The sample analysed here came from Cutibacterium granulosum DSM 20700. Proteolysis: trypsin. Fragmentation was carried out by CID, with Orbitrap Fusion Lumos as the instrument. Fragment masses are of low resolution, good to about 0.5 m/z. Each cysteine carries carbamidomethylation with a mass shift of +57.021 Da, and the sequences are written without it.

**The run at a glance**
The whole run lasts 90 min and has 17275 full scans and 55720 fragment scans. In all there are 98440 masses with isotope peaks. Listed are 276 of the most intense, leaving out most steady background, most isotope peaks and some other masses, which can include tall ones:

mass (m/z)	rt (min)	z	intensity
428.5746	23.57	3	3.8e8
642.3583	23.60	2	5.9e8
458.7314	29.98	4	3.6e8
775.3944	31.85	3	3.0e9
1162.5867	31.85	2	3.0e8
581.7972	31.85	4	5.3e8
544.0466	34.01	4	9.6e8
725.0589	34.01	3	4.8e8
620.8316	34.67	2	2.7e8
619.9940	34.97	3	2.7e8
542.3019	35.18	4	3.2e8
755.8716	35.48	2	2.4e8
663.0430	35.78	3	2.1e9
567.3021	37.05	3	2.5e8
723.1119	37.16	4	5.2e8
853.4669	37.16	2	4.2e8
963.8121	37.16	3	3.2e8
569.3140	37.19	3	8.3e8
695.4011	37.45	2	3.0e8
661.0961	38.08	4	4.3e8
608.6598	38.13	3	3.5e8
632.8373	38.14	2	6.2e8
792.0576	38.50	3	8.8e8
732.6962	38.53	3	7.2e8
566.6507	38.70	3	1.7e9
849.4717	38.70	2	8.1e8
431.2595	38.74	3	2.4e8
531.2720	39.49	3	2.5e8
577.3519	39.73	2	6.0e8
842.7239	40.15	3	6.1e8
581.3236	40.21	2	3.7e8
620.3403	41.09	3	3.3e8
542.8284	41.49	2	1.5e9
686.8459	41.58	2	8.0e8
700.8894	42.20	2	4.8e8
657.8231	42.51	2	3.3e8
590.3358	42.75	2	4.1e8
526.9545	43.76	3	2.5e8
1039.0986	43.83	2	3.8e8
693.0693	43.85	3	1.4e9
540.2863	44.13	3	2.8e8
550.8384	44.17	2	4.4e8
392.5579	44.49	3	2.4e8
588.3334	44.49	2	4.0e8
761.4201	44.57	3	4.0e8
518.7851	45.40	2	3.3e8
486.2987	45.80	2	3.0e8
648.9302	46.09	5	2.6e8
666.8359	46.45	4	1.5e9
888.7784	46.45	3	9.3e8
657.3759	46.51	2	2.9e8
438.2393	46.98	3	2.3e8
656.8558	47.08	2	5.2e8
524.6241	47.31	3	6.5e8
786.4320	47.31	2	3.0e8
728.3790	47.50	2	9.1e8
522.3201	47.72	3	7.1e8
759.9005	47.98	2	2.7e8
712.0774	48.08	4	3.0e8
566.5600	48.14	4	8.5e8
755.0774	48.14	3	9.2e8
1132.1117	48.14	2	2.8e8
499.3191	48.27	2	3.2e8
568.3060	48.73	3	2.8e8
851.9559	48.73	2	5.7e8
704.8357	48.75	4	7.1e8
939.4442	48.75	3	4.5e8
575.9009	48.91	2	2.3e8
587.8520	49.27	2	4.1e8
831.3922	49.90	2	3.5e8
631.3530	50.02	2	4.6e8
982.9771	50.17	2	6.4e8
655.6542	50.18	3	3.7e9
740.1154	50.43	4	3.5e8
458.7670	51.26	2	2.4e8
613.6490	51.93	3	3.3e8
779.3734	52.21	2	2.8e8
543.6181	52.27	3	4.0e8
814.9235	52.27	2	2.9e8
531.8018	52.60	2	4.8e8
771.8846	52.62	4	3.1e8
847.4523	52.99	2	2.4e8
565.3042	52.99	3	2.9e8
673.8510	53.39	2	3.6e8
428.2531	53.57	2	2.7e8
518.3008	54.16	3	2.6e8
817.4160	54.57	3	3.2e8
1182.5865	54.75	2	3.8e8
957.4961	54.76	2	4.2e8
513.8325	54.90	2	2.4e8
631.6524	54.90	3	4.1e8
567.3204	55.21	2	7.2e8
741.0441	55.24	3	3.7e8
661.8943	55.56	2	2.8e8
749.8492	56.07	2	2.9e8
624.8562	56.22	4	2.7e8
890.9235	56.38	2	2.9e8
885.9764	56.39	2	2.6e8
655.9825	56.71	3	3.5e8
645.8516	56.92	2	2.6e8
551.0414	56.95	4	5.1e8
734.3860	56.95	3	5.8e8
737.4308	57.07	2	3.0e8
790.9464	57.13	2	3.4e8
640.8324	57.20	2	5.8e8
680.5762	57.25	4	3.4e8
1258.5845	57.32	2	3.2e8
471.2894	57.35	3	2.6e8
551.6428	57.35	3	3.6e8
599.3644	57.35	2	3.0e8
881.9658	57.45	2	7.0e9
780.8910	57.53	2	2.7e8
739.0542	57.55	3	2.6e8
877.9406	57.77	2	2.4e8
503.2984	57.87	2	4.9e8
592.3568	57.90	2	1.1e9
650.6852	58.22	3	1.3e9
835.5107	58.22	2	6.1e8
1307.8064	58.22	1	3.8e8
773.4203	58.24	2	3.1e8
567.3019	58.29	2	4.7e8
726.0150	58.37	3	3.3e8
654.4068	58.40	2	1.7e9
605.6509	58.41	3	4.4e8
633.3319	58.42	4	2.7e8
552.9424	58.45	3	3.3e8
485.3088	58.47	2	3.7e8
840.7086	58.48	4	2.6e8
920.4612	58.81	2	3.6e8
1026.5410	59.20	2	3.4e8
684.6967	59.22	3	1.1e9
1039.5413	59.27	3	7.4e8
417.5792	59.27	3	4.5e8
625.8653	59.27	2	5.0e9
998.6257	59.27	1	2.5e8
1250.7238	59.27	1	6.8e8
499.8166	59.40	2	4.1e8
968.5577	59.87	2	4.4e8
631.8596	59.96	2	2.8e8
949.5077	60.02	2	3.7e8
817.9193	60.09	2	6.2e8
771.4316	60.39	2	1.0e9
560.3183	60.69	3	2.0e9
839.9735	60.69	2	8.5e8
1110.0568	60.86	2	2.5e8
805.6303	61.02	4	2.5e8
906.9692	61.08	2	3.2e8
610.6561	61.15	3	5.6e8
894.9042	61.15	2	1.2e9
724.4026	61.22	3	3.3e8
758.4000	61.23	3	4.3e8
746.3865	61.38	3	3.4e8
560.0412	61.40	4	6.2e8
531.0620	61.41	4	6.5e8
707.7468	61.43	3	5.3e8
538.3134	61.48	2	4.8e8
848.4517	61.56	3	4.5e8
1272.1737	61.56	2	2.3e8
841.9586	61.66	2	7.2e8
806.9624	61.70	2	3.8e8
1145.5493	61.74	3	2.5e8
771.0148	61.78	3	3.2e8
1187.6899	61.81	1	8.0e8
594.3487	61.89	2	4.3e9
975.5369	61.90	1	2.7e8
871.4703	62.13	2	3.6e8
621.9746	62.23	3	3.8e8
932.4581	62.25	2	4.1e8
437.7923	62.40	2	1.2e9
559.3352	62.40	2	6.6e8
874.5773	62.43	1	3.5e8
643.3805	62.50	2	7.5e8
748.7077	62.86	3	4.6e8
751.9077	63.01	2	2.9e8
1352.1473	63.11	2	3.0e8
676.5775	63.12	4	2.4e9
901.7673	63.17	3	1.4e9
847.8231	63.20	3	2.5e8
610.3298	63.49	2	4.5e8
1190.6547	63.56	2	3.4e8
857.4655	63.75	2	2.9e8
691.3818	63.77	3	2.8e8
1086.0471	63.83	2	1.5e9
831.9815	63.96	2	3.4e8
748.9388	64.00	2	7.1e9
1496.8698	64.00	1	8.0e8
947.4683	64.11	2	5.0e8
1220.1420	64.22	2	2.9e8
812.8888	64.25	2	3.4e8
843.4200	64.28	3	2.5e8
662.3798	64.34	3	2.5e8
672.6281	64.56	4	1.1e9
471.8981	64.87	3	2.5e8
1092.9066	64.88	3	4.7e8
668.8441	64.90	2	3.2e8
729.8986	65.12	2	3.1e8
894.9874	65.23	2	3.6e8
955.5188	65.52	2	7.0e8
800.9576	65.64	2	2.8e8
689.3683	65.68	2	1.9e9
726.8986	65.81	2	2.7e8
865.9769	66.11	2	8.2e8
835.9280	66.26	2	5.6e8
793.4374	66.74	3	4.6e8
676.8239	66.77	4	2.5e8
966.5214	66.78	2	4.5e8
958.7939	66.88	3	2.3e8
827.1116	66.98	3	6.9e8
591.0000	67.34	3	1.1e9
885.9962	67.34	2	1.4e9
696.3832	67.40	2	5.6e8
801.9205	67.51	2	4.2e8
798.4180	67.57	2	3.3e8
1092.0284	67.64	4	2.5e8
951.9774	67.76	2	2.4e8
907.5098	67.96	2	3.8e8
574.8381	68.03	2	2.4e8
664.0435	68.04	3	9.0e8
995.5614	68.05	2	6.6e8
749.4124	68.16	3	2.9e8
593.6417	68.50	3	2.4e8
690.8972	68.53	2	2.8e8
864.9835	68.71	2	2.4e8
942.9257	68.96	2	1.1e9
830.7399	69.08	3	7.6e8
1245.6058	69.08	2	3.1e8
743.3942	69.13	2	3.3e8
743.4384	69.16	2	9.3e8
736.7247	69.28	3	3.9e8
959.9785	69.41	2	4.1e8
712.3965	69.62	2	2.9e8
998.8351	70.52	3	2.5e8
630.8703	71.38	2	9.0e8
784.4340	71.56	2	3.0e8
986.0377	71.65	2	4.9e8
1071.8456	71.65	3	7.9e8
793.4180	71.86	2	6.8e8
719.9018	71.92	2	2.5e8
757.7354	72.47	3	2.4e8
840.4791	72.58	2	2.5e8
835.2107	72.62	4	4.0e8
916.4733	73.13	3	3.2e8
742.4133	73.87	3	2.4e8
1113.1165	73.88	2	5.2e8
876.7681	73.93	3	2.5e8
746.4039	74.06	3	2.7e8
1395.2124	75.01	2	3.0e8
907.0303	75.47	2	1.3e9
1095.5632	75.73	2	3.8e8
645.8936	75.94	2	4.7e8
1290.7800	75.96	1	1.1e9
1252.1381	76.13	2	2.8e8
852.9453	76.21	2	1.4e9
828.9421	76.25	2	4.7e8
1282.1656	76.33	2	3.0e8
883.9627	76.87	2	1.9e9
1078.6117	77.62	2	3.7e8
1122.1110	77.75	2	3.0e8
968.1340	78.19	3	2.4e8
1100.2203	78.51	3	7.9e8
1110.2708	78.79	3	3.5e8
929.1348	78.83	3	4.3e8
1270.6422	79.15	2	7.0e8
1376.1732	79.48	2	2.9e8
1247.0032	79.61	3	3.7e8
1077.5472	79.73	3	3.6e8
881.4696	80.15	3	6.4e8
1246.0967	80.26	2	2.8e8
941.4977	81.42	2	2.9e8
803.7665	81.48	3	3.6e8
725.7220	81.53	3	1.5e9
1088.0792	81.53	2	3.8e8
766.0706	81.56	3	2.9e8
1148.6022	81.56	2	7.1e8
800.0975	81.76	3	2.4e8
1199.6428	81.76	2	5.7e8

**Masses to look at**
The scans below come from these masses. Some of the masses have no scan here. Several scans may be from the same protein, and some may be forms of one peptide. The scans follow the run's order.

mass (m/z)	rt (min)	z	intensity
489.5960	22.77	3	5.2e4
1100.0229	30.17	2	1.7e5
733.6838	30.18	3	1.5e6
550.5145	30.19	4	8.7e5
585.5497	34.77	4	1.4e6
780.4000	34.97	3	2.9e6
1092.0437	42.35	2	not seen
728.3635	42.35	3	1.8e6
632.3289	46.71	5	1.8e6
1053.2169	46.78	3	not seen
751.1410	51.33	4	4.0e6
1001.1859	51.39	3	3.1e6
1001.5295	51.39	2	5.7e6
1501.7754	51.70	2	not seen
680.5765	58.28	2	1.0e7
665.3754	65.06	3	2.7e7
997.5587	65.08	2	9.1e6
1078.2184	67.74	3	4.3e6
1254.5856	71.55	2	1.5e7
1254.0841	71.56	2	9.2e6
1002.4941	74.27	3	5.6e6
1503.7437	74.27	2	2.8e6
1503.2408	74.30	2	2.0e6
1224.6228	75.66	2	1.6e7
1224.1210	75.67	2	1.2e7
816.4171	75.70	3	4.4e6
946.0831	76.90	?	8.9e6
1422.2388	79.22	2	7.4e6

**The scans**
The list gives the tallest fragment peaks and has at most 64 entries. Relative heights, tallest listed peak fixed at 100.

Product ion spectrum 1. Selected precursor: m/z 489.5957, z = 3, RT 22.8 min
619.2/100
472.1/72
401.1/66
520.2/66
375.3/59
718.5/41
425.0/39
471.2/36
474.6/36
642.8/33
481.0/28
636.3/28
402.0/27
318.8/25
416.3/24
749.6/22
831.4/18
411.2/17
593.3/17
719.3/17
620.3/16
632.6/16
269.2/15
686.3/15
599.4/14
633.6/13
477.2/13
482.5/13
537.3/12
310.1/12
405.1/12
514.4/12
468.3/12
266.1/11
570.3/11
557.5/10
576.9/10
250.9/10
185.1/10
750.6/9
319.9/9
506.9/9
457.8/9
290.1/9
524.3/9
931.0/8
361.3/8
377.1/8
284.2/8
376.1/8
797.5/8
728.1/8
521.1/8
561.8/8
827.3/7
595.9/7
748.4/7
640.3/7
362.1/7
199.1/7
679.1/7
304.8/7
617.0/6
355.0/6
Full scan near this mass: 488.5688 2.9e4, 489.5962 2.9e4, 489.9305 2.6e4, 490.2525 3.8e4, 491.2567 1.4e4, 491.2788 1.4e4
Best hit: RSHGVVLVVDDDR
Estimated confidence: 99%
Explained peaks: y(5) 619.2; y(4) 520.2; b(7)²⁺ 375.3; y(6) 718.5; b(8)²⁺ 425.0; b(9)²⁺ 474.6; b(6) 636.3; b(6)²⁺ 318.8; b(7) 749.6; y(7) 831.4; y(6) isotope 719.3; y(5) isotope 620.3; b(5)²⁺ 269.2; b(5) 537.3; y(3) 405.1; b(7) isotope 750.6; y(2) 290.1; y(4) isotope 521.1

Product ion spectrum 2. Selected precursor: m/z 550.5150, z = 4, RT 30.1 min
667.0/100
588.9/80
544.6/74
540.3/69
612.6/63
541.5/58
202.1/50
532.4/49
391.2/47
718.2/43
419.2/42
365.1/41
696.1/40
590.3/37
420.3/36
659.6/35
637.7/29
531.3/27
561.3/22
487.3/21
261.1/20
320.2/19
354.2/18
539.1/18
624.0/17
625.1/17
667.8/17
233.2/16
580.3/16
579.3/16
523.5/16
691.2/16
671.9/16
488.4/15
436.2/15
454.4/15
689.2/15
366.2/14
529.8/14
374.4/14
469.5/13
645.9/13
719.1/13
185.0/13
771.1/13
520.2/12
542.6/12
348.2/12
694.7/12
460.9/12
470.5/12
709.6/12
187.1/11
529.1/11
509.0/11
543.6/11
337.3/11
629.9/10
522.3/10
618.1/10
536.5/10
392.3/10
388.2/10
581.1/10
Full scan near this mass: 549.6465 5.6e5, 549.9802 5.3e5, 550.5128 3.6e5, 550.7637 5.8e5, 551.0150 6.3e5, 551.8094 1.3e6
Best hit: SNYALWSAHLNHNTSEAQR
Estimated confidence: 99%
Explained peaks: y(17)³⁺ 667.0; y(15)³⁺ 588.9; y(16)³⁺ 612.6; b(2) 202.1; b(3) 365.1; y(5) 590.3; y(6) 691.2; b(4) 436.2; b(3) isotope 366.2; y(3) 374.4; b(2)-NH3 185.0; y(9)²⁺ 529.1

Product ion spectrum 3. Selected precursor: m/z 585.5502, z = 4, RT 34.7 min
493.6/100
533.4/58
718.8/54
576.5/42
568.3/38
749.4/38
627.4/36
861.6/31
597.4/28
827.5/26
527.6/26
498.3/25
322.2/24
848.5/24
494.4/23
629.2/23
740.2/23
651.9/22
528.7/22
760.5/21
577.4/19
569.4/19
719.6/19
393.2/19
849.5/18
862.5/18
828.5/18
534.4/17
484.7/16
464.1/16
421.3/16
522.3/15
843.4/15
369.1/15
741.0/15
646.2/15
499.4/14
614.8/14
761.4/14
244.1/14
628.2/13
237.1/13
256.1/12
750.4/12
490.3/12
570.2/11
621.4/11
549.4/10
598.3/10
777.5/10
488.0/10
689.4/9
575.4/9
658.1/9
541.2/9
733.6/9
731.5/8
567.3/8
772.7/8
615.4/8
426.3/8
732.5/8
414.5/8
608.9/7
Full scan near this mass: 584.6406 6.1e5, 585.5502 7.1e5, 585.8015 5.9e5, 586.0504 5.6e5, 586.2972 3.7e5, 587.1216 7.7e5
Best hit: AALLEVYTPQSTPSSPDNHRR
Estimated confidence: 90%
Explained peaks: y(13)³⁺ 493.6; y(9)²⁺ 533.4; y(11)²⁺ 627.4; b(8) 861.6; b(6) 597.4; b(5) 498.3; y(13)²⁺ 740.2; b(7) 760.5; b(8) isotope 862.5; b(3) 256.1; b(6) isotope 598.3

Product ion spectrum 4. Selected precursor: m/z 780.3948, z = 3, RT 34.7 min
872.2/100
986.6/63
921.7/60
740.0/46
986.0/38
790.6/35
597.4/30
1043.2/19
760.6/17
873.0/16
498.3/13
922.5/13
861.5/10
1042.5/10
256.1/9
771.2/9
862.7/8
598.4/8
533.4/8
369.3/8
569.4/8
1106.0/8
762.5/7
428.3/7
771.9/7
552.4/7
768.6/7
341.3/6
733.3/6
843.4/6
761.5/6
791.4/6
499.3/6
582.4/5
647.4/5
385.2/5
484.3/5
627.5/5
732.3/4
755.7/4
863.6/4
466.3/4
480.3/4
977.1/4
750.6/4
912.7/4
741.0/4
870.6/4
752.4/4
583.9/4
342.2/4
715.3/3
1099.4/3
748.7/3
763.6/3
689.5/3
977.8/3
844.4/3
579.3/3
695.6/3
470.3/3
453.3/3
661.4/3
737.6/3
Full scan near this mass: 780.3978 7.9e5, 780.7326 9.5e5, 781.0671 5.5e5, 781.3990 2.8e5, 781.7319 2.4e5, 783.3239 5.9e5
The same neutral mass as scan 3, in a different charge state and at about the same time. Recurring here: that scan's b(3), b(5), b(6), b(7), b(8), y(11)²⁺ and y(13)²⁺.
Best hit: AALLEVYTPQSTPSSPDNHRR
Estimated confidence: 99%
Explained peaks: y(15)²⁺ 872.2; y(16)²⁺ 921.7; y(13)²⁺ 740.0; y(17)²⁺ 986.0; y(14)²⁺ 790.6; b(6) 597.4; b(7) 760.6; b(5) 498.3; b(8) 861.5; y(18)²⁺ 1042.5; b(3) 256.1; b(6) isotope 598.4; b(4) 369.3; b(7) isotope 761.5; b(5) isotope 499.3; y(4) 582.4; y(11)²⁺ 627.5; b(5)-H2O 480.3; y(10)²⁺ 583.9

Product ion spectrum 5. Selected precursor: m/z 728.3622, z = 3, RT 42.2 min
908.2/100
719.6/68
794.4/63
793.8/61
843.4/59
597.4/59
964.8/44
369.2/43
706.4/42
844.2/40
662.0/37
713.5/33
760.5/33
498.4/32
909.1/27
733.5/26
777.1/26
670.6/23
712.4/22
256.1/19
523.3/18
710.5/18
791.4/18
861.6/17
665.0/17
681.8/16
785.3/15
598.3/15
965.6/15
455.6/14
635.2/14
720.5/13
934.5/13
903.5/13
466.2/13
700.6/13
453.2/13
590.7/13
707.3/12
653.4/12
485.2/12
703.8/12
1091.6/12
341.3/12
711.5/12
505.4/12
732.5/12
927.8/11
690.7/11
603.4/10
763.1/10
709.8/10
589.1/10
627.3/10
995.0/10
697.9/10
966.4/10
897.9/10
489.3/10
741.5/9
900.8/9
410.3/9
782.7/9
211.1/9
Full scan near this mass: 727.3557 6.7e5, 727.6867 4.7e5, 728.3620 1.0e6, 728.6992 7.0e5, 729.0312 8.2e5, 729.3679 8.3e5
Relative to scan 4, this peptide measures about 156.10 Da lighter. The peaks in common include scan 4's b(3), b(4), b(5), b(6), b(7) and b(8). Shifted by that mass, divided by the ion's charge: scan 4's y(13)²⁺ to 662.0 (y(12)²⁺ here), y(14)²⁺ to 712.4 (y(13)²⁺ here), y(15)²⁺ to 793.8 (y(14)²⁺ here), y(16)²⁺ to 843.4 (y(15)²⁺ here), y(17)²⁺ to 908.2 (y(16)²⁺ here).
Best hit: AALLEVYTPQSTPSSPDNHR
Estimated confidence: 90%
Explained peaks: y(16)²⁺ 908.2; y(14)²⁺ 793.8; y(15)²⁺ 843.4; b(6) 597.4; y(17)²⁺ 964.8; b(4) 369.2; y(12)²⁺ 662.0; b(7) 760.5; b(5) 498.4; y(13)²⁺ 712.4; b(3) 256.1; y(4)-H2O 523.3; b(8) 861.6; b(6) isotope 598.3

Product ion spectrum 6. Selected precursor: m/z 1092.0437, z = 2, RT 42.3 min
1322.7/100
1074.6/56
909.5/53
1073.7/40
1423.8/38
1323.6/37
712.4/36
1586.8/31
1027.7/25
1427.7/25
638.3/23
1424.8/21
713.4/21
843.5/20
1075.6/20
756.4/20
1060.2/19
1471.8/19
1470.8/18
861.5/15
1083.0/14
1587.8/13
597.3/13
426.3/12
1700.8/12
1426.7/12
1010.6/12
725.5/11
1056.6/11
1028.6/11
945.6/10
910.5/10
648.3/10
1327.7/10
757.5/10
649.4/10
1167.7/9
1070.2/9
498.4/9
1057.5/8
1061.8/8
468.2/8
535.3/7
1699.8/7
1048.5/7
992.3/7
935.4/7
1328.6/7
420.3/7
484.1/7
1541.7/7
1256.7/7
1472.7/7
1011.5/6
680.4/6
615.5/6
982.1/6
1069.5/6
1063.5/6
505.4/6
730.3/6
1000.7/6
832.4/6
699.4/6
Same neutral mass as scan 5, at another charge and at about the same time. The peaks in common include scan 5's b(5), b(6), b(8) and y(13)²⁺.
Best hit: AALLEVYTPQSTPSSPDNHR
Estimated confidence: 99%
Explained peaks: y(12) 1322.7; y(8) 909.5; y(13) 1423.8; y(12) isotope 1323.6; y(13)²⁺ 712.4; y(14) 1586.8; y(5) 638.3; y(13) isotope 1424.8; b(8)-H2O 843.5; b(8) 861.5; parent-H2O²⁺ 1083.0; y(14) isotope 1587.8; b(6) 597.3; y(3) 426.3; y(9) 1010.6; y(6) 725.5; y(19)²⁺ 1056.6; y(8) isotope 910.5; b(5) 498.4; b(12)-H2O 1256.7; y(9) isotope 1011.5; b(10)-NH3 1069.5

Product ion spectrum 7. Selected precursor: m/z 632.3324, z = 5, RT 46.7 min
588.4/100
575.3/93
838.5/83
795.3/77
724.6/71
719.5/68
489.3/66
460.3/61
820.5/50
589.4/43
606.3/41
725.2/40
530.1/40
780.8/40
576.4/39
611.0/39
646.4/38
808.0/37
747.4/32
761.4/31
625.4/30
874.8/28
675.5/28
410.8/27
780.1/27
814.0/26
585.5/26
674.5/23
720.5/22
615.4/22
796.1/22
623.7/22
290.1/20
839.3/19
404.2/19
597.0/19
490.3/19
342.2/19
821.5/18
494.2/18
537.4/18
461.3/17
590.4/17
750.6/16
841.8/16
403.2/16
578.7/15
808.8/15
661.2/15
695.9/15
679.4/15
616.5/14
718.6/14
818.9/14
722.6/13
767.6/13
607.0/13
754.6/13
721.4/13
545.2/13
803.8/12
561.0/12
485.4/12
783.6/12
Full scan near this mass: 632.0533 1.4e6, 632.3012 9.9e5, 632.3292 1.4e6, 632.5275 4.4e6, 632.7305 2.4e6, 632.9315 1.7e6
Best hit: RSHGVVLVVDDDRRPLGLVSPDEADGIDR
Estimated confidence: 90%
Explained peaks: y(5) 575.3; b(23)³⁺ 838.5; b(22)³⁺ 795.3; y(4) 460.3; b(13)²⁺ 725.2; y(5) isotope 576.4; y(6) 646.4; y(2) 290.1; b(5) 537.4; y(4) isotope 461.3; y(3) 403.2

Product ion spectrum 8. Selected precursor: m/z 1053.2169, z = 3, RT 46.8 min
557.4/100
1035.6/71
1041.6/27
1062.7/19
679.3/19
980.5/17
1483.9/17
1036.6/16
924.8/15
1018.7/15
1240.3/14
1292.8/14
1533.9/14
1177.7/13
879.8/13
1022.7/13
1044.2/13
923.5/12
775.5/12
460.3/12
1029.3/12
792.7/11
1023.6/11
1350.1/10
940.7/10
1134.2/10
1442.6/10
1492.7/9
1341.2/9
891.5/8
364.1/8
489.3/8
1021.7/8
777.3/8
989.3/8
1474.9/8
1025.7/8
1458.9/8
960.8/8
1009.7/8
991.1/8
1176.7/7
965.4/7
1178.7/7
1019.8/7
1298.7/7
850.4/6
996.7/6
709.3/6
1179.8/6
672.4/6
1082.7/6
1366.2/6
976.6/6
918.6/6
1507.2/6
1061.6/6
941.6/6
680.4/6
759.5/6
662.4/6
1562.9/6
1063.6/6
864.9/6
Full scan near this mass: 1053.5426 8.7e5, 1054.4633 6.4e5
Best hit: RSHGVVLVVDDDRRPLGLVSPDEADGIDR
Estimated confidence: 90%
Explained peaks: y(5)-H2O 557.4; b(10) 1062.7; y(17)-H2O²⁺ 924.8; b(12) 1292.8; b(11) 1177.7; y(7) 775.5; y(4) 460.3; b(25)²⁺ 1350.1; y(15)²⁺ 777.3; y(18)²⁺ 991.1; b(11) isotope 1178.7; y(13)²⁺ 672.4; b(10) isotope 1063.6

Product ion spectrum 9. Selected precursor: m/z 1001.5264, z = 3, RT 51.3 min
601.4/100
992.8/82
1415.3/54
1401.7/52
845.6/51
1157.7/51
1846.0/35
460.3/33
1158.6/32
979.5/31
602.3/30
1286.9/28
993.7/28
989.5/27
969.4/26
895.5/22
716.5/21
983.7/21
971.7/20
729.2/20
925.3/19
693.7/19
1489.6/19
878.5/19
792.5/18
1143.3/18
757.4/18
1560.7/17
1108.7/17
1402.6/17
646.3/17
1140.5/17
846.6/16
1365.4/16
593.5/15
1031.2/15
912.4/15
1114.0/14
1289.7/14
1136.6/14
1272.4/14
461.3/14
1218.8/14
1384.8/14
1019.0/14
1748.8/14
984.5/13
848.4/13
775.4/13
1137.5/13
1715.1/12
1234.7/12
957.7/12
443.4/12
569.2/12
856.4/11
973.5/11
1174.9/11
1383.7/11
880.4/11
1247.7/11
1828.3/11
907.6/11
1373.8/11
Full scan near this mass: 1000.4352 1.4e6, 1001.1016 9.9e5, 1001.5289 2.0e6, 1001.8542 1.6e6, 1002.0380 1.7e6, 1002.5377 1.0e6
Best hit: none found

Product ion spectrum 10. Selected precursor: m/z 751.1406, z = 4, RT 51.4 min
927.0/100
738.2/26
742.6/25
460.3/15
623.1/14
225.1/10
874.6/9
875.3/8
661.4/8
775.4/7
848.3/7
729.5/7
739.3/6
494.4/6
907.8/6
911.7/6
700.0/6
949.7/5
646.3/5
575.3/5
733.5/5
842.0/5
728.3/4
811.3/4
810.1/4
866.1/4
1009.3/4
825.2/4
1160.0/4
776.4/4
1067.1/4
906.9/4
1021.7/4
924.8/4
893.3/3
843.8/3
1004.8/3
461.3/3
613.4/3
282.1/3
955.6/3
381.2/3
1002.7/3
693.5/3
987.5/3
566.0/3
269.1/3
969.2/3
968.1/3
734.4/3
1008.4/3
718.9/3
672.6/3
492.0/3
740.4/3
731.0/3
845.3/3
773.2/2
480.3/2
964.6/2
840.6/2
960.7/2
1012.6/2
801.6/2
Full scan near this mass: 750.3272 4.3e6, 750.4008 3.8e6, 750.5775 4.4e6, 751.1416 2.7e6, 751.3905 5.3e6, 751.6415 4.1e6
Relative to scan 7, the neutral mass is about 156.09 Da lighter. Recurring here: scan 7's y(4), y(5) and y(6). Shifted by that mass: that scan's b(5) to 381.2 (b(4) here).
Best hit: SHGVVLVVDDDRRPLGLVSPDEADGIDR
Estimated confidence: 99%
Explained peaks: y(4) 460.3; y(17)³⁺ 623.1; b(2) 225.1; y(24)³⁺ 874.6; y(7) 775.4; y(6) 646.3; y(5) 575.3; y(7) isotope 776.4; b(10) 1021.7; y(4) isotope 461.3; b(3) 282.1; b(4) 381.2; y(9) 987.5; b(5) 480.3; b(18)²⁺ 964.6

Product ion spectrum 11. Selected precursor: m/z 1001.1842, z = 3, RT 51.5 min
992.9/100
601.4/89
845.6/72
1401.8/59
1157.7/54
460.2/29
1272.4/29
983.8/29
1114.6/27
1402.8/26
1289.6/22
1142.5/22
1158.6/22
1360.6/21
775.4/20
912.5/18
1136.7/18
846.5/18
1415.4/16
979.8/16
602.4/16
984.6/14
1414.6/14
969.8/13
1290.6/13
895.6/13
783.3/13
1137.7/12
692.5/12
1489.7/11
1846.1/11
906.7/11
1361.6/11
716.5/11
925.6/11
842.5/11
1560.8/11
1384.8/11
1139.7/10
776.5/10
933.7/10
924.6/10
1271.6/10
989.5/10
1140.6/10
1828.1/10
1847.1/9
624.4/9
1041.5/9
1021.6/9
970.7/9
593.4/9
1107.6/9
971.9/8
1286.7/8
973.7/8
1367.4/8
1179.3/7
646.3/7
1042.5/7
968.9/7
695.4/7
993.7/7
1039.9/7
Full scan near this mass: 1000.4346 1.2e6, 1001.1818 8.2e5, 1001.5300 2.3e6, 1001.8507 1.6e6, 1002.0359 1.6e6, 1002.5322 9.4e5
The same neutral mass as scan 10, at another charge and at about the same time. Shared peaks include scan 10's b(10), y(4), y(6) and y(7).
Best hit: SHGVVLVVDDDRRPLGLVSPDEADGIDR
Estimated confidence: 90%
Explained peaks: y(4) 460.2; b(21)²⁺ 1114.6; y(25)²⁺ 1360.6; y(7) 775.4; b(11) 1136.7; b(27)²⁺ 1414.6; b(11) isotope 1137.7; b(7) 692.5; y(7) isotope 776.5; y(17)²⁺ 933.7; y(17)-H2O²⁺ 924.6; b(24)²⁺ 1271.6; b(10) 1021.6; b(6) 593.4; y(12) 1286.7; y(6) 646.3

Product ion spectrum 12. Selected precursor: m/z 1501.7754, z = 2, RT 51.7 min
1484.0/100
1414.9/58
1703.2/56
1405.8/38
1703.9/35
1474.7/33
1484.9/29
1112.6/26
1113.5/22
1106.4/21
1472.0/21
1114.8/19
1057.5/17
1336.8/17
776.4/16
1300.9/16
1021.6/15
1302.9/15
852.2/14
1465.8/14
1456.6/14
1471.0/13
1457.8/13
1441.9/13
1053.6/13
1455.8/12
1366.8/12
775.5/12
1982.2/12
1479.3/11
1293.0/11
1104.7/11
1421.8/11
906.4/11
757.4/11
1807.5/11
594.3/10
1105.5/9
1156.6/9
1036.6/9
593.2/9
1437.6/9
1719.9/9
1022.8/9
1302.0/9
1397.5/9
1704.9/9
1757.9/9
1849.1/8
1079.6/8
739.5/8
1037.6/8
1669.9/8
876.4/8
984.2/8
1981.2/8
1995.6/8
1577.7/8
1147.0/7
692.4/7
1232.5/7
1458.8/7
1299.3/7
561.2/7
Best hit: SHGVVLVVDDDRRPLGLVSPDEADGIDR with an M+1 precursor
Estimated confidence: 85%
Explained peaks: y(10)-NH3 1057.5; b(10) 1021.6; y(14) 1456.6; y(14) isotope 1457.8; y(7) 775.5; y(18) isotope 1982.2; b(9) 906.4; y(7)-H2O 757.4; y(11)-NH3 1156.6; b(6) 593.2; b(10) isotope 1022.8; y(18) 1981.2; b(7) 692.4

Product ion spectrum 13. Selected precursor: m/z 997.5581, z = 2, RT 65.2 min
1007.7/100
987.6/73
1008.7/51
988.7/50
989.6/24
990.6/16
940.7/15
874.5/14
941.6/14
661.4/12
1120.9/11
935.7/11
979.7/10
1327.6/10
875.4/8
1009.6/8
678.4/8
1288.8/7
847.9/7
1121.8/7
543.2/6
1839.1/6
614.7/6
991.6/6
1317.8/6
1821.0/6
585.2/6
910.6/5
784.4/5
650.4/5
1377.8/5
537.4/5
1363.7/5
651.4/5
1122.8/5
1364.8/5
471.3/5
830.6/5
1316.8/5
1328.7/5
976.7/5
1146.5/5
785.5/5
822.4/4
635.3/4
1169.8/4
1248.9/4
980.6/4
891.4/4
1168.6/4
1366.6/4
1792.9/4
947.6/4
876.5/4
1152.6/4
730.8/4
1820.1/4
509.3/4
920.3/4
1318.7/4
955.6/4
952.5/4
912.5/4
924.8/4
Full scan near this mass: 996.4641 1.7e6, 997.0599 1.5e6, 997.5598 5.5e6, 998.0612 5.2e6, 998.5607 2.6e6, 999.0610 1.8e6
Best hit: RGGIAVLPQDIPVPFVCR
Estimated confidence: 90%
Explained peaks: b(10) 1007.7; y(8) 987.6; b(10) isotope 1008.7; y(7) 874.5; y(5)-NH3 661.4; b(11) 1120.9; a(10) 979.7; y(11) 1327.6; y(5) 678.4; a(13) 1288.8; b(11) isotope 1121.8; y(17)-NH3 1821.0; b(7)-NH3 650.4; b(6)-NH3 537.4; b(13) 1316.8; y(11) isotope 1328.7

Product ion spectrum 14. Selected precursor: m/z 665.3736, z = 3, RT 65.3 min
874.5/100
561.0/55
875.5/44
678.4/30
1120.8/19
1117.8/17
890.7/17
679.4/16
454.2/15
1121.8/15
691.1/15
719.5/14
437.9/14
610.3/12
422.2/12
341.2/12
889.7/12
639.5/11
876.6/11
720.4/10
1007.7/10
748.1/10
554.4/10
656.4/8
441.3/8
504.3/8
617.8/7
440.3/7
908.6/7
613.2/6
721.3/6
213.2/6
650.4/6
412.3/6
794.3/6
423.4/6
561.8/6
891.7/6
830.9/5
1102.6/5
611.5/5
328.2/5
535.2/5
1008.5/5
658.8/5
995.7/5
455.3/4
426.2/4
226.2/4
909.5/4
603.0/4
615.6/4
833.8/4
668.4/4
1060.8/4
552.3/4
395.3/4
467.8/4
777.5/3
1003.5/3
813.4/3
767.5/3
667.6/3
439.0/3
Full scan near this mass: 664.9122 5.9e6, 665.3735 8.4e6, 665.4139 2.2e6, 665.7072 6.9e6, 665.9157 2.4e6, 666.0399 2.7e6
The same neutral mass as scan 13, at another charge and at about the same time. Shared peaks include scan 13's b(10), b(11), y(5) and y(7).
Best hit: RGGIAVLPQDIPVPFVCR
Estimated confidence: 99%
Explained peaks: y(7) 874.5; b(11)²⁺ 561.0; y(7) isotope 875.5; y(5) 678.4; b(11) 1120.8; y(5) isotope 679.4; b(11) isotope 1121.8; y(7)²⁺ or b(9)-H2O²⁺ 437.9; a(7) 639.5; b(10) 1007.7; b(6) 554.4; b(10)²⁺ 504.3; y(9) 1102.6; b(10) isotope 1008.5; y(6) 777.5; b(7) 667.6

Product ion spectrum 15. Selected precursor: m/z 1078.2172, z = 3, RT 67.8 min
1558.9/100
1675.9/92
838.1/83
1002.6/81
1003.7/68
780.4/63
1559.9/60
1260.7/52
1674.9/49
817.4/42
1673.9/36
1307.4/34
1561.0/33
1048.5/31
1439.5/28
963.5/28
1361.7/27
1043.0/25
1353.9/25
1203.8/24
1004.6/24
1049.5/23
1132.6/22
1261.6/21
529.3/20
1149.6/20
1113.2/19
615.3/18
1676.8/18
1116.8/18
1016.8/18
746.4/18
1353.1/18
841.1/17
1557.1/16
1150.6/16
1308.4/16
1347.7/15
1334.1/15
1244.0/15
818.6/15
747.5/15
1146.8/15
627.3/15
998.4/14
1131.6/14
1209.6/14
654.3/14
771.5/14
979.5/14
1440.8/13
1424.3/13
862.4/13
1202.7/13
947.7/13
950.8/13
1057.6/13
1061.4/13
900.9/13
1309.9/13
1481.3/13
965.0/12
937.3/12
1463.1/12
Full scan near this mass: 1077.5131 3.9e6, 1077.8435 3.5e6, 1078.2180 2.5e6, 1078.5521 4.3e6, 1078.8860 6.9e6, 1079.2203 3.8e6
Best hit: VKDADTRFDTPITVDPQMTVGQAMNLLQK
Estimated confidence: 90%
Explained peaks: y(14) 1558.9; y(9) 1002.6; b(15) 1674.9; y(7) 817.4; y(15) 1673.9; b(9) 1048.5; y(19)²⁺ 1043.0; b(9) isotope 1049.5; b(10)-NH3 1132.6; b(5) 529.3; b(10) 1149.6; y(6) 746.4; y(24)²⁺ 1353.1; y(7) isotope 818.6; b(10)-H2O 1131.6; y(11) 1202.7; b(17)²⁺ 950.8; b(19)-H2O²⁺ 1057.6; b(24)²⁺ 1309.9

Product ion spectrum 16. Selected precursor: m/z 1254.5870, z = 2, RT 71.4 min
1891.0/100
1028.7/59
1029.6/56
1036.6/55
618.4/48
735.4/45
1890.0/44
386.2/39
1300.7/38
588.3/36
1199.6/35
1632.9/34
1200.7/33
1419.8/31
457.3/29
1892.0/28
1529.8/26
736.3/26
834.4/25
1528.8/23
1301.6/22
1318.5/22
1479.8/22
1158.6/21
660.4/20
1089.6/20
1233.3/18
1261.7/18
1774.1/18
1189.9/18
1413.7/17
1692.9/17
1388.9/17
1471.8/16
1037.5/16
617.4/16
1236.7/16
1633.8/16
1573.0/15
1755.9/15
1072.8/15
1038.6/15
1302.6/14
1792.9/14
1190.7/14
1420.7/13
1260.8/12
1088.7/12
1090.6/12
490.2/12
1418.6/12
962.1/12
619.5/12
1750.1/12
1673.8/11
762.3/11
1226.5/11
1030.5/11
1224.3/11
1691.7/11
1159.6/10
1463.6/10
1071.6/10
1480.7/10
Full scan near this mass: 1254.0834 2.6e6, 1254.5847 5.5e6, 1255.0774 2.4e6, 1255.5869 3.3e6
Best hit: FLNDQPTYDLTYSDVFMAPNR with an M+1 precursor
Estimated confidence: 99%
Explained peaks: y(9) 1036.6; b(5) 618.4; y(6) 735.4; y(16) 1890.0; y(3) 386.2; y(11) 1300.7; y(5) 588.3; y(10) 1199.6; y(10) isotope 1200.7; y(4) 457.3; y(13) isotope 1529.8; y(6) isotope 736.3; y(7) 834.4; y(13) 1528.8; y(11) isotope 1301.6; y(12) 1413.7; b(12) 1471.8; y(9) isotope 1037.5; b(15)-NH3 1755.9; y(15) 1792.9; b(4) 490.2; b(5) isotope 619.5; b(14) 1673.8; y(14) 1691.7

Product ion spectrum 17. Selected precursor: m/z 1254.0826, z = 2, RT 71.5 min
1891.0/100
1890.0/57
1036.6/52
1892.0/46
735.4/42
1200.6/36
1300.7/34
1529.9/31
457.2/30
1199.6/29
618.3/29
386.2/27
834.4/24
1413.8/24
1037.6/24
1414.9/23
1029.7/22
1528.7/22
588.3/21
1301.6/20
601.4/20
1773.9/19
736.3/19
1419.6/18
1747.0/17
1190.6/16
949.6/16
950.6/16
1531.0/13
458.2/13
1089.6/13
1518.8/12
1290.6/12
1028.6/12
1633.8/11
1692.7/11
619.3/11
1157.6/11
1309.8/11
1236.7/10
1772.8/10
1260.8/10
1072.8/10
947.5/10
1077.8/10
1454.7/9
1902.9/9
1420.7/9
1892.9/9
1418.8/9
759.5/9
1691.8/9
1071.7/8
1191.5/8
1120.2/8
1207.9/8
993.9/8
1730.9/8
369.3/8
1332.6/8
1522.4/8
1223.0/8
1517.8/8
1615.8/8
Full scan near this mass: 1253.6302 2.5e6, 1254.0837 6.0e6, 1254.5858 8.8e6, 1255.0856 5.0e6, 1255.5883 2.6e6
Best hit: FLNDQPTYDLTYSDVFMAPNR
Estimated confidence: 99%
Explained peaks: y(16) 1890.0; y(9) 1036.6; y(6) 735.4; y(11) 1300.7; y(4) 457.2; y(10) 1199.6; b(5) 618.3; y(3) 386.2; y(7) 834.4; y(12) 1413.8; y(9) isotope 1037.6; y(12) isotope 1414.9; y(13) 1528.7; y(5) 588.3; y(11) isotope 1301.6; b(5)-NH3 601.4; y(6) isotope 736.3; b(10)-NH3 1190.6; y(8) 949.6; y(4) isotope 458.2; b(11)-H2O 1290.6; y(14) isotope 1692.7; b(5) isotope 619.3; b(15) 1772.8; b(12)-NH3 1454.7; b(16)-NH3 1902.9; y(14) 1691.8; b(10)-NH3 isotope 1191.5; y(3)-NH3 369.3

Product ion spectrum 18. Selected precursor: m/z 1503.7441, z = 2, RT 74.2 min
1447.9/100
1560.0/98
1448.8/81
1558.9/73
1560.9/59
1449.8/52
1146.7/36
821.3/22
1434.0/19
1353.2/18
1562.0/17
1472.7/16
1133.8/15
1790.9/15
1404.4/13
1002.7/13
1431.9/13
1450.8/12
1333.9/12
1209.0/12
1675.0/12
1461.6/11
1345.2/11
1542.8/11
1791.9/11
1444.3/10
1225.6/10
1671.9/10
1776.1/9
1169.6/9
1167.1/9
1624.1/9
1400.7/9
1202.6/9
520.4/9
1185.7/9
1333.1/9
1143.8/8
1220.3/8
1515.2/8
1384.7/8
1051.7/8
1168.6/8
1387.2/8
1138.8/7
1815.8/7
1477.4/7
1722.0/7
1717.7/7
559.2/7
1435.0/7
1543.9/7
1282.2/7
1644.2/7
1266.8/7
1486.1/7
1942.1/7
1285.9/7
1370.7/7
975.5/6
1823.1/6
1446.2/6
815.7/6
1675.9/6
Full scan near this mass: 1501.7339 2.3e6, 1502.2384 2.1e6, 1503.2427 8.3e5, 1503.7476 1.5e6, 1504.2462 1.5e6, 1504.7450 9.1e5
Best hit: DADTRFDTPITVDPQMTVGQAMNLLQK with an M+1 precursor
Estimated confidence: 60%
Runners-up: DADTRFDTPITVDPQ[+0.9840]MTVGQAMNLLQK [30%]
Explained peaks, assuming the first: b(13) 1447.9; b(13) isotope 1448.8; y(14) 1558.9; b(7) 821.3; y(9) 1002.7; y(12) 1333.9; y(11) 1202.6; y(11)-NH3 1185.7; b(5) 559.2; y(26)²⁺ 1446.2

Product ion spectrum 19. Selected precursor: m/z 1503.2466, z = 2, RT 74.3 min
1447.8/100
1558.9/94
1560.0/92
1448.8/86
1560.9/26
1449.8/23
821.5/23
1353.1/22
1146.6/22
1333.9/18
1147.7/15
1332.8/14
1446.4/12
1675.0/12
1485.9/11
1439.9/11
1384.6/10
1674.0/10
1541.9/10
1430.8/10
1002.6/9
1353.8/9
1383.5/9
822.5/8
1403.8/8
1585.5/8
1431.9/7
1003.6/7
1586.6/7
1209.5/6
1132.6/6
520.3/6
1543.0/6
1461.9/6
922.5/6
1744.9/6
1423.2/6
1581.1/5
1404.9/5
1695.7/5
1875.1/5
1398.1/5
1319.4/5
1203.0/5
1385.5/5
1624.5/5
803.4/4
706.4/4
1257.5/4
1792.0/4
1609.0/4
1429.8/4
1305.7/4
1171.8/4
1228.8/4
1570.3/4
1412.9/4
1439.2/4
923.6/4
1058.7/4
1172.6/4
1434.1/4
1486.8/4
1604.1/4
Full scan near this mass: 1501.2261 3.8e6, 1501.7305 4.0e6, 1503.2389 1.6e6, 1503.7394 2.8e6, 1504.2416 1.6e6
Relative to scan 15, this peptide measures about 227.15 Da lighter. Shared peaks include that scan's y(9), y(14), y(15) and y(24)²⁺. Moved by the same mass: scan 15's b(9) to 821.5 (b(7) here), b(10) to 922.5 (b(8) here), b(15) to 1447.8 (b(13) here).
Best hit: DADTRFDTPITVDPQMTVGQAMNLLQK
Estimated confidence: 90%
Explained peaks: b(13) 1447.8; y(14) 1558.9; y(14) isotope 1560.0; b(13) isotope 1448.8; b(7) 821.5; y(24)²⁺ 1353.1; y(12) 1333.9; b(12) 1332.8; y(15) isotope 1675.0; y(15) 1674.0; y(14)-NH3 1541.9; b(13)-NH3 1430.8; y(9) 1002.6; b(7) isotope 822.5; b(13)-NH3 isotope 1431.9; y(9) isotope 1003.6; b(10) 1132.6; y(14)-NH3 isotope 1543.0; y(13) 1461.9; b(8) 922.5; b(7)-H2O 803.4; b(6) 706.4; b(13)-H2O 1429.8; b(8) isotope 923.6

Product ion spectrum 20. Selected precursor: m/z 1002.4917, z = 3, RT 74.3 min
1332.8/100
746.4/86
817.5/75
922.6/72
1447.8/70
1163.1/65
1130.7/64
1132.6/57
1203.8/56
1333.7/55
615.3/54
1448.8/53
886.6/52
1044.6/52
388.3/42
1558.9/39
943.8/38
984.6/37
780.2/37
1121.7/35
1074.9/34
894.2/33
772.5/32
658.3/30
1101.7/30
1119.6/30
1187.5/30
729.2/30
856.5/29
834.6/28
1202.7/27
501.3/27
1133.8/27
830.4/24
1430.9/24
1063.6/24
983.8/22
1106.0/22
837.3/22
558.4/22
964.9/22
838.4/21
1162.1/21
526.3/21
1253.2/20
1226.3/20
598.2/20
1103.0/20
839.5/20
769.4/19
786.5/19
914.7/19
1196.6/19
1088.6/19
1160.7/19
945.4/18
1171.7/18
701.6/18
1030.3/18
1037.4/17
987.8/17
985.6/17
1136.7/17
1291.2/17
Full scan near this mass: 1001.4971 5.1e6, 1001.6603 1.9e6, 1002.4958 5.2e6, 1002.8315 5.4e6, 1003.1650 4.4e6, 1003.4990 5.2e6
Same neutral mass as scan 19, in a different charge state and at about the same time. Shared peaks include that scan's b(8), b(10), b(12), b(13) and y(14).
Best hit: DADTRFDTPITVDPQMTVGQAMNLLQK
Estimated confidence: 90%
Explained peaks: b(12) 1332.8; y(6) 746.4; y(7) 817.5; b(8) 922.6; b(13) 1447.8; b(21)²⁺ 1130.7; b(10) 1132.6; y(5) 615.3; b(13) isotope 1448.8; y(3) 388.3; y(14) 1558.9; y(9)-H2O 984.6; y(14)²⁺ 780.2; b(21)-H2O²⁺ 1121.7; y(10) 1101.7; y(11) 1202.7; y(4) 501.3; b(15)²⁺ or y(15)²⁺ 837.3; b(23)²⁺ 1253.2; y(8) 945.4; y(9)-H2O isotope 985.6

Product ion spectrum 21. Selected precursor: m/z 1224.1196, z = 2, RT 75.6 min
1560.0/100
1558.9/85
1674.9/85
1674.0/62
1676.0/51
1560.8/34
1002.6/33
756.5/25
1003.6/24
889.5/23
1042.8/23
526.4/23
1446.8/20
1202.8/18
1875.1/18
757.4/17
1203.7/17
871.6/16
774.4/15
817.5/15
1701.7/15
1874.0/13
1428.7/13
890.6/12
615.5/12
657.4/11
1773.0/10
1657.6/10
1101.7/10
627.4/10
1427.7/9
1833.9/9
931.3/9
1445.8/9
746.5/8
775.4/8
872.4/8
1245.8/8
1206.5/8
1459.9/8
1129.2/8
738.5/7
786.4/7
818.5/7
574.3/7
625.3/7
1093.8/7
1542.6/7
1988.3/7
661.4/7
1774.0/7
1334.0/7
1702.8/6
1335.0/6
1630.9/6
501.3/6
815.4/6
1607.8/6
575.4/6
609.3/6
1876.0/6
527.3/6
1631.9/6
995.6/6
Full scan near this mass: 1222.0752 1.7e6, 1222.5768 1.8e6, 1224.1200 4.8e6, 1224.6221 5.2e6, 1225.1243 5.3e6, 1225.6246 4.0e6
Relative to scan 20, this peptide measures about 558.23 Da lighter. Recurring here: scan 20's y(4), y(5), y(6), y(7), y(10), y(11) and y(14). Shifted by that mass: scan 20's b(10) to 574.3 (b(5) here), b(12) to 774.4 (b(7) here), b(13) to 889.5 (b(8) here).
Best hit: FDTPITVDPQMTVGQAMNLLQK
Estimated confidence: 99%
Explained peaks: y(14) isotope 1560.0; y(14) 1558.9; y(15) 1674.0; y(9) 1002.6; b(7)-H2O 756.5; y(9) isotope 1003.6; b(8) 889.5; y(19)²⁺ 1042.8; y(11) 1202.8; y(17) isotope 1875.1; b(8)-H2O 871.6; b(7) 774.4; y(7) 817.5; b(16) 1701.7; y(17) 1874.0; b(13)-NH3 1428.7; b(8) isotope 890.6; y(5) 615.5; b(6)-H2O 657.4; y(16) 1773.0; y(10) 1101.7; b(13)-H2O 1427.7; b(13) 1445.8; y(6) 746.5; b(7) isotope 775.4; b(11) 1245.8; y(7) isotope 818.5; b(5) 574.3; y(16) isotope 1774.0; b(16) isotope 1702.8; b(15) 1630.9; y(4) 501.3; b(15) isotope 1631.9

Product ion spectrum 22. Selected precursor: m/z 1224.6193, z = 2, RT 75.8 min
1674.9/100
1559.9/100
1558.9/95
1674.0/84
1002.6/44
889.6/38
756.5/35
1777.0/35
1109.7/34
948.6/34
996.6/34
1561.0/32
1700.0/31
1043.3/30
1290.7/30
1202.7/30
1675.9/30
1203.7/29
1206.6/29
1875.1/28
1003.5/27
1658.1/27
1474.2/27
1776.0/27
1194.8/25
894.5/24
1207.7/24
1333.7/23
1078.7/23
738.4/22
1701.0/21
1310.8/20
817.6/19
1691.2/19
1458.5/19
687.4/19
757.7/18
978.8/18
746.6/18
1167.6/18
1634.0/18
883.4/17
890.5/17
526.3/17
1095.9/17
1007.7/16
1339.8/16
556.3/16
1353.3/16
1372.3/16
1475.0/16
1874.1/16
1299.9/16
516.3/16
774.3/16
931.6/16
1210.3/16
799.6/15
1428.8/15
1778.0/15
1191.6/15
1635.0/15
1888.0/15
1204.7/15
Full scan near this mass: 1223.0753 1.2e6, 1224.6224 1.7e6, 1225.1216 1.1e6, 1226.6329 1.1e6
Best hit: FDTPITVDPQMTVGQAMNLLQK with an M+1 precursor
Estimated confidence: 50%
Runners-up: FDTPITVDPQ[+0.9840]MTVGQAMNLLQK [40%]
Explained peaks, assuming the first: y(15) isotope 1674.9; y(14) isotope 1559.9; y(14) 1558.9; y(15) 1674.0; y(9) 1002.6; b(8) 889.6; b(7)-H2O 756.5; y(11) 1202.7; y(9) isotope 1003.5; y(12) 1333.7; y(7) 817.6; y(6) 746.6; b(8) isotope 890.5; b(5)-H2O 556.3; y(17) 1874.1; y(7)-H2O 799.6; b(13)-NH3 1428.8

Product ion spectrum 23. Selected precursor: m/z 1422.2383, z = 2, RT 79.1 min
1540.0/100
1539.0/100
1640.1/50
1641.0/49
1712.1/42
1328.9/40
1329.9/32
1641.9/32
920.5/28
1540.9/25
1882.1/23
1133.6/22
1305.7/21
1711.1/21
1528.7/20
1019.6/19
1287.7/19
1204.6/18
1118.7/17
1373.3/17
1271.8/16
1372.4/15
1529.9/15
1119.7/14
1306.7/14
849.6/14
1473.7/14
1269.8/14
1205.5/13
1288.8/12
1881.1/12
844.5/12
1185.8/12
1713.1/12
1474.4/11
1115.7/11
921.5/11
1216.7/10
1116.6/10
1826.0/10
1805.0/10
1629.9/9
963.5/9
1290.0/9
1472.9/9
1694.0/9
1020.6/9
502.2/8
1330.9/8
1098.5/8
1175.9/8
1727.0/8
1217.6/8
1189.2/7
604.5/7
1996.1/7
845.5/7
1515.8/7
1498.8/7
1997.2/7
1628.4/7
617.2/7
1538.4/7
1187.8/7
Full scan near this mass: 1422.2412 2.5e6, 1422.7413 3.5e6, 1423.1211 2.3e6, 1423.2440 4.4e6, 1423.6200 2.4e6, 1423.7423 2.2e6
Best hit: MNVDLSSTDGLATPLPIVVANMTAISGR
Estimated confidence: 90%
Explained peaks: y(15) isotope 1540.0; y(15) 1539.0; y(16) 1640.1; y(16) isotope 1641.0; y(13) 1328.9; y(13) isotope 1329.9; y(9) 920.5; b(11) 1133.6; b(13) 1305.7; y(17) 1711.1; y(10) 1019.6; b(13)-H2O 1287.7; b(12) 1204.6; y(11) 1118.7; y(11) isotope 1119.7; b(13) isotope 1306.7; y(8) 849.6; b(12) isotope 1205.5; y(19) 1881.1; b(11)-H2O 1115.7; y(9) isotope 921.5; b(9) 963.5; y(17)-NH3 1694.0; b(10) 1020.6; y(6) 604.5; b(15) 1515.8; b(15)-NH3 1498.8; b(12)-NH3 1187.8

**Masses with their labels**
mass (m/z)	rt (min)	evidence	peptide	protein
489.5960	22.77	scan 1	RSHGVVLVVDDDR	guaB1
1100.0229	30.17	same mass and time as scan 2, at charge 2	SNYALWSAHLNHNTSEAQR	Group 1 glycosyl transferase (U1F9J6)
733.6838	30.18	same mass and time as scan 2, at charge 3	SNYALWSAHLNHNTSEAQR	Group 1 glycosyl transferase (U1F9J6)
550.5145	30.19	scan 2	SNYALWSAHLNHNTSEAQR	Group 1 glycosyl transferase (U1F9J6)
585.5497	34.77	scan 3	AALLEVYTPQSTPSSPDNHRR	Group 1 glycosyl transferase (U1F9J6)
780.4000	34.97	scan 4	AALLEVYTPQSTPSSPDNHRR	Group 1 glycosyl transferase (U1F9J6)
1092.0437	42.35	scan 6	AALLEVYTPQSTPSSPDNHR	Group 1 glycosyl transferase (U1F9J6)
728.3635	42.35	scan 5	AALLEVYTPQSTPSSPDNHR	Group 1 glycosyl transferase (U1F9J6)
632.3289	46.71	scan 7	RSHGVVLVVDDDRRPLGLVSPDEADGIDR	guaB1
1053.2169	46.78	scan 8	RSHGVVLVVDDDRRPLGLVSPDEADGIDR	guaB1
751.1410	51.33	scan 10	SHGVVLVVDDDRRPLGLVSPDEADGIDR	guaB1
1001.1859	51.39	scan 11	SHGVVLVVDDDRRPLGLVSPDEADGIDR	guaB1
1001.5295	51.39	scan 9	no label	-
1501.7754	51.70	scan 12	SHGVVLVVDDDRRPLGLVSPDEADGIDR with an M+1 precursor	guaB1
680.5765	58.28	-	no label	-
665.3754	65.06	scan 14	RGGIAVLPQDIPVPFVCR	guaB1
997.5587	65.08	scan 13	RGGIAVLPQDIPVPFVCR	guaB1
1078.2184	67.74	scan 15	VKDADTRFDTPITVDPQMTVGQAMNLLQK	guaB1
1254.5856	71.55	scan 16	FLNDQPTYDLTYSDVFMAPNR with an M+1 precursor	guaB1
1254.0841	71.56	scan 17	FLNDQPTYDLTYSDVFMAPNR	guaB1
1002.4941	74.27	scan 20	DADTRFDTPITVDPQMTVGQAMNLLQK	guaB1
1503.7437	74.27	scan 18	DADTRFDTPITVDPQMTVGQAMNLLQK with an M+1 precursor (uncertain)	guaB1
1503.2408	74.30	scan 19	DADTRFDTPITVDPQMTVGQAMNLLQK	guaB1
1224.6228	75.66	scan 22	FDTPITVDPQMTVGQAMNLLQK with an M+1 precursor (uncertain)	guaB1
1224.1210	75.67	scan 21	FDTPITVDPQMTVGQAMNLLQK	guaB1
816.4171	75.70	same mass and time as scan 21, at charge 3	FDTPITVDPQMTVGQAMNLLQK	guaB1
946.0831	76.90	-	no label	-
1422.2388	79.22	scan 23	MNVDLSSTDGLATPLPIVVANMTAISGR	guaB1

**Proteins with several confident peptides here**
- Scans 1, 7, 8, 10, 11, 12, 13, 14, 15, 16, 17, 18, 19, 20, 21, 22 and 23: 9 peptides of GMP reductase (guaB1, A0A9X5LTA2). These scans cover residues 3-23, 30-57, 66-83 and 88-145 of its 487 residues.
- Scans 2, 3, 4, 5 and 6: 3 peptides of Group 1 glycosyl transferase (H641_07722, U1F9J6). These scans cover residues 331-370 of its 372 residues.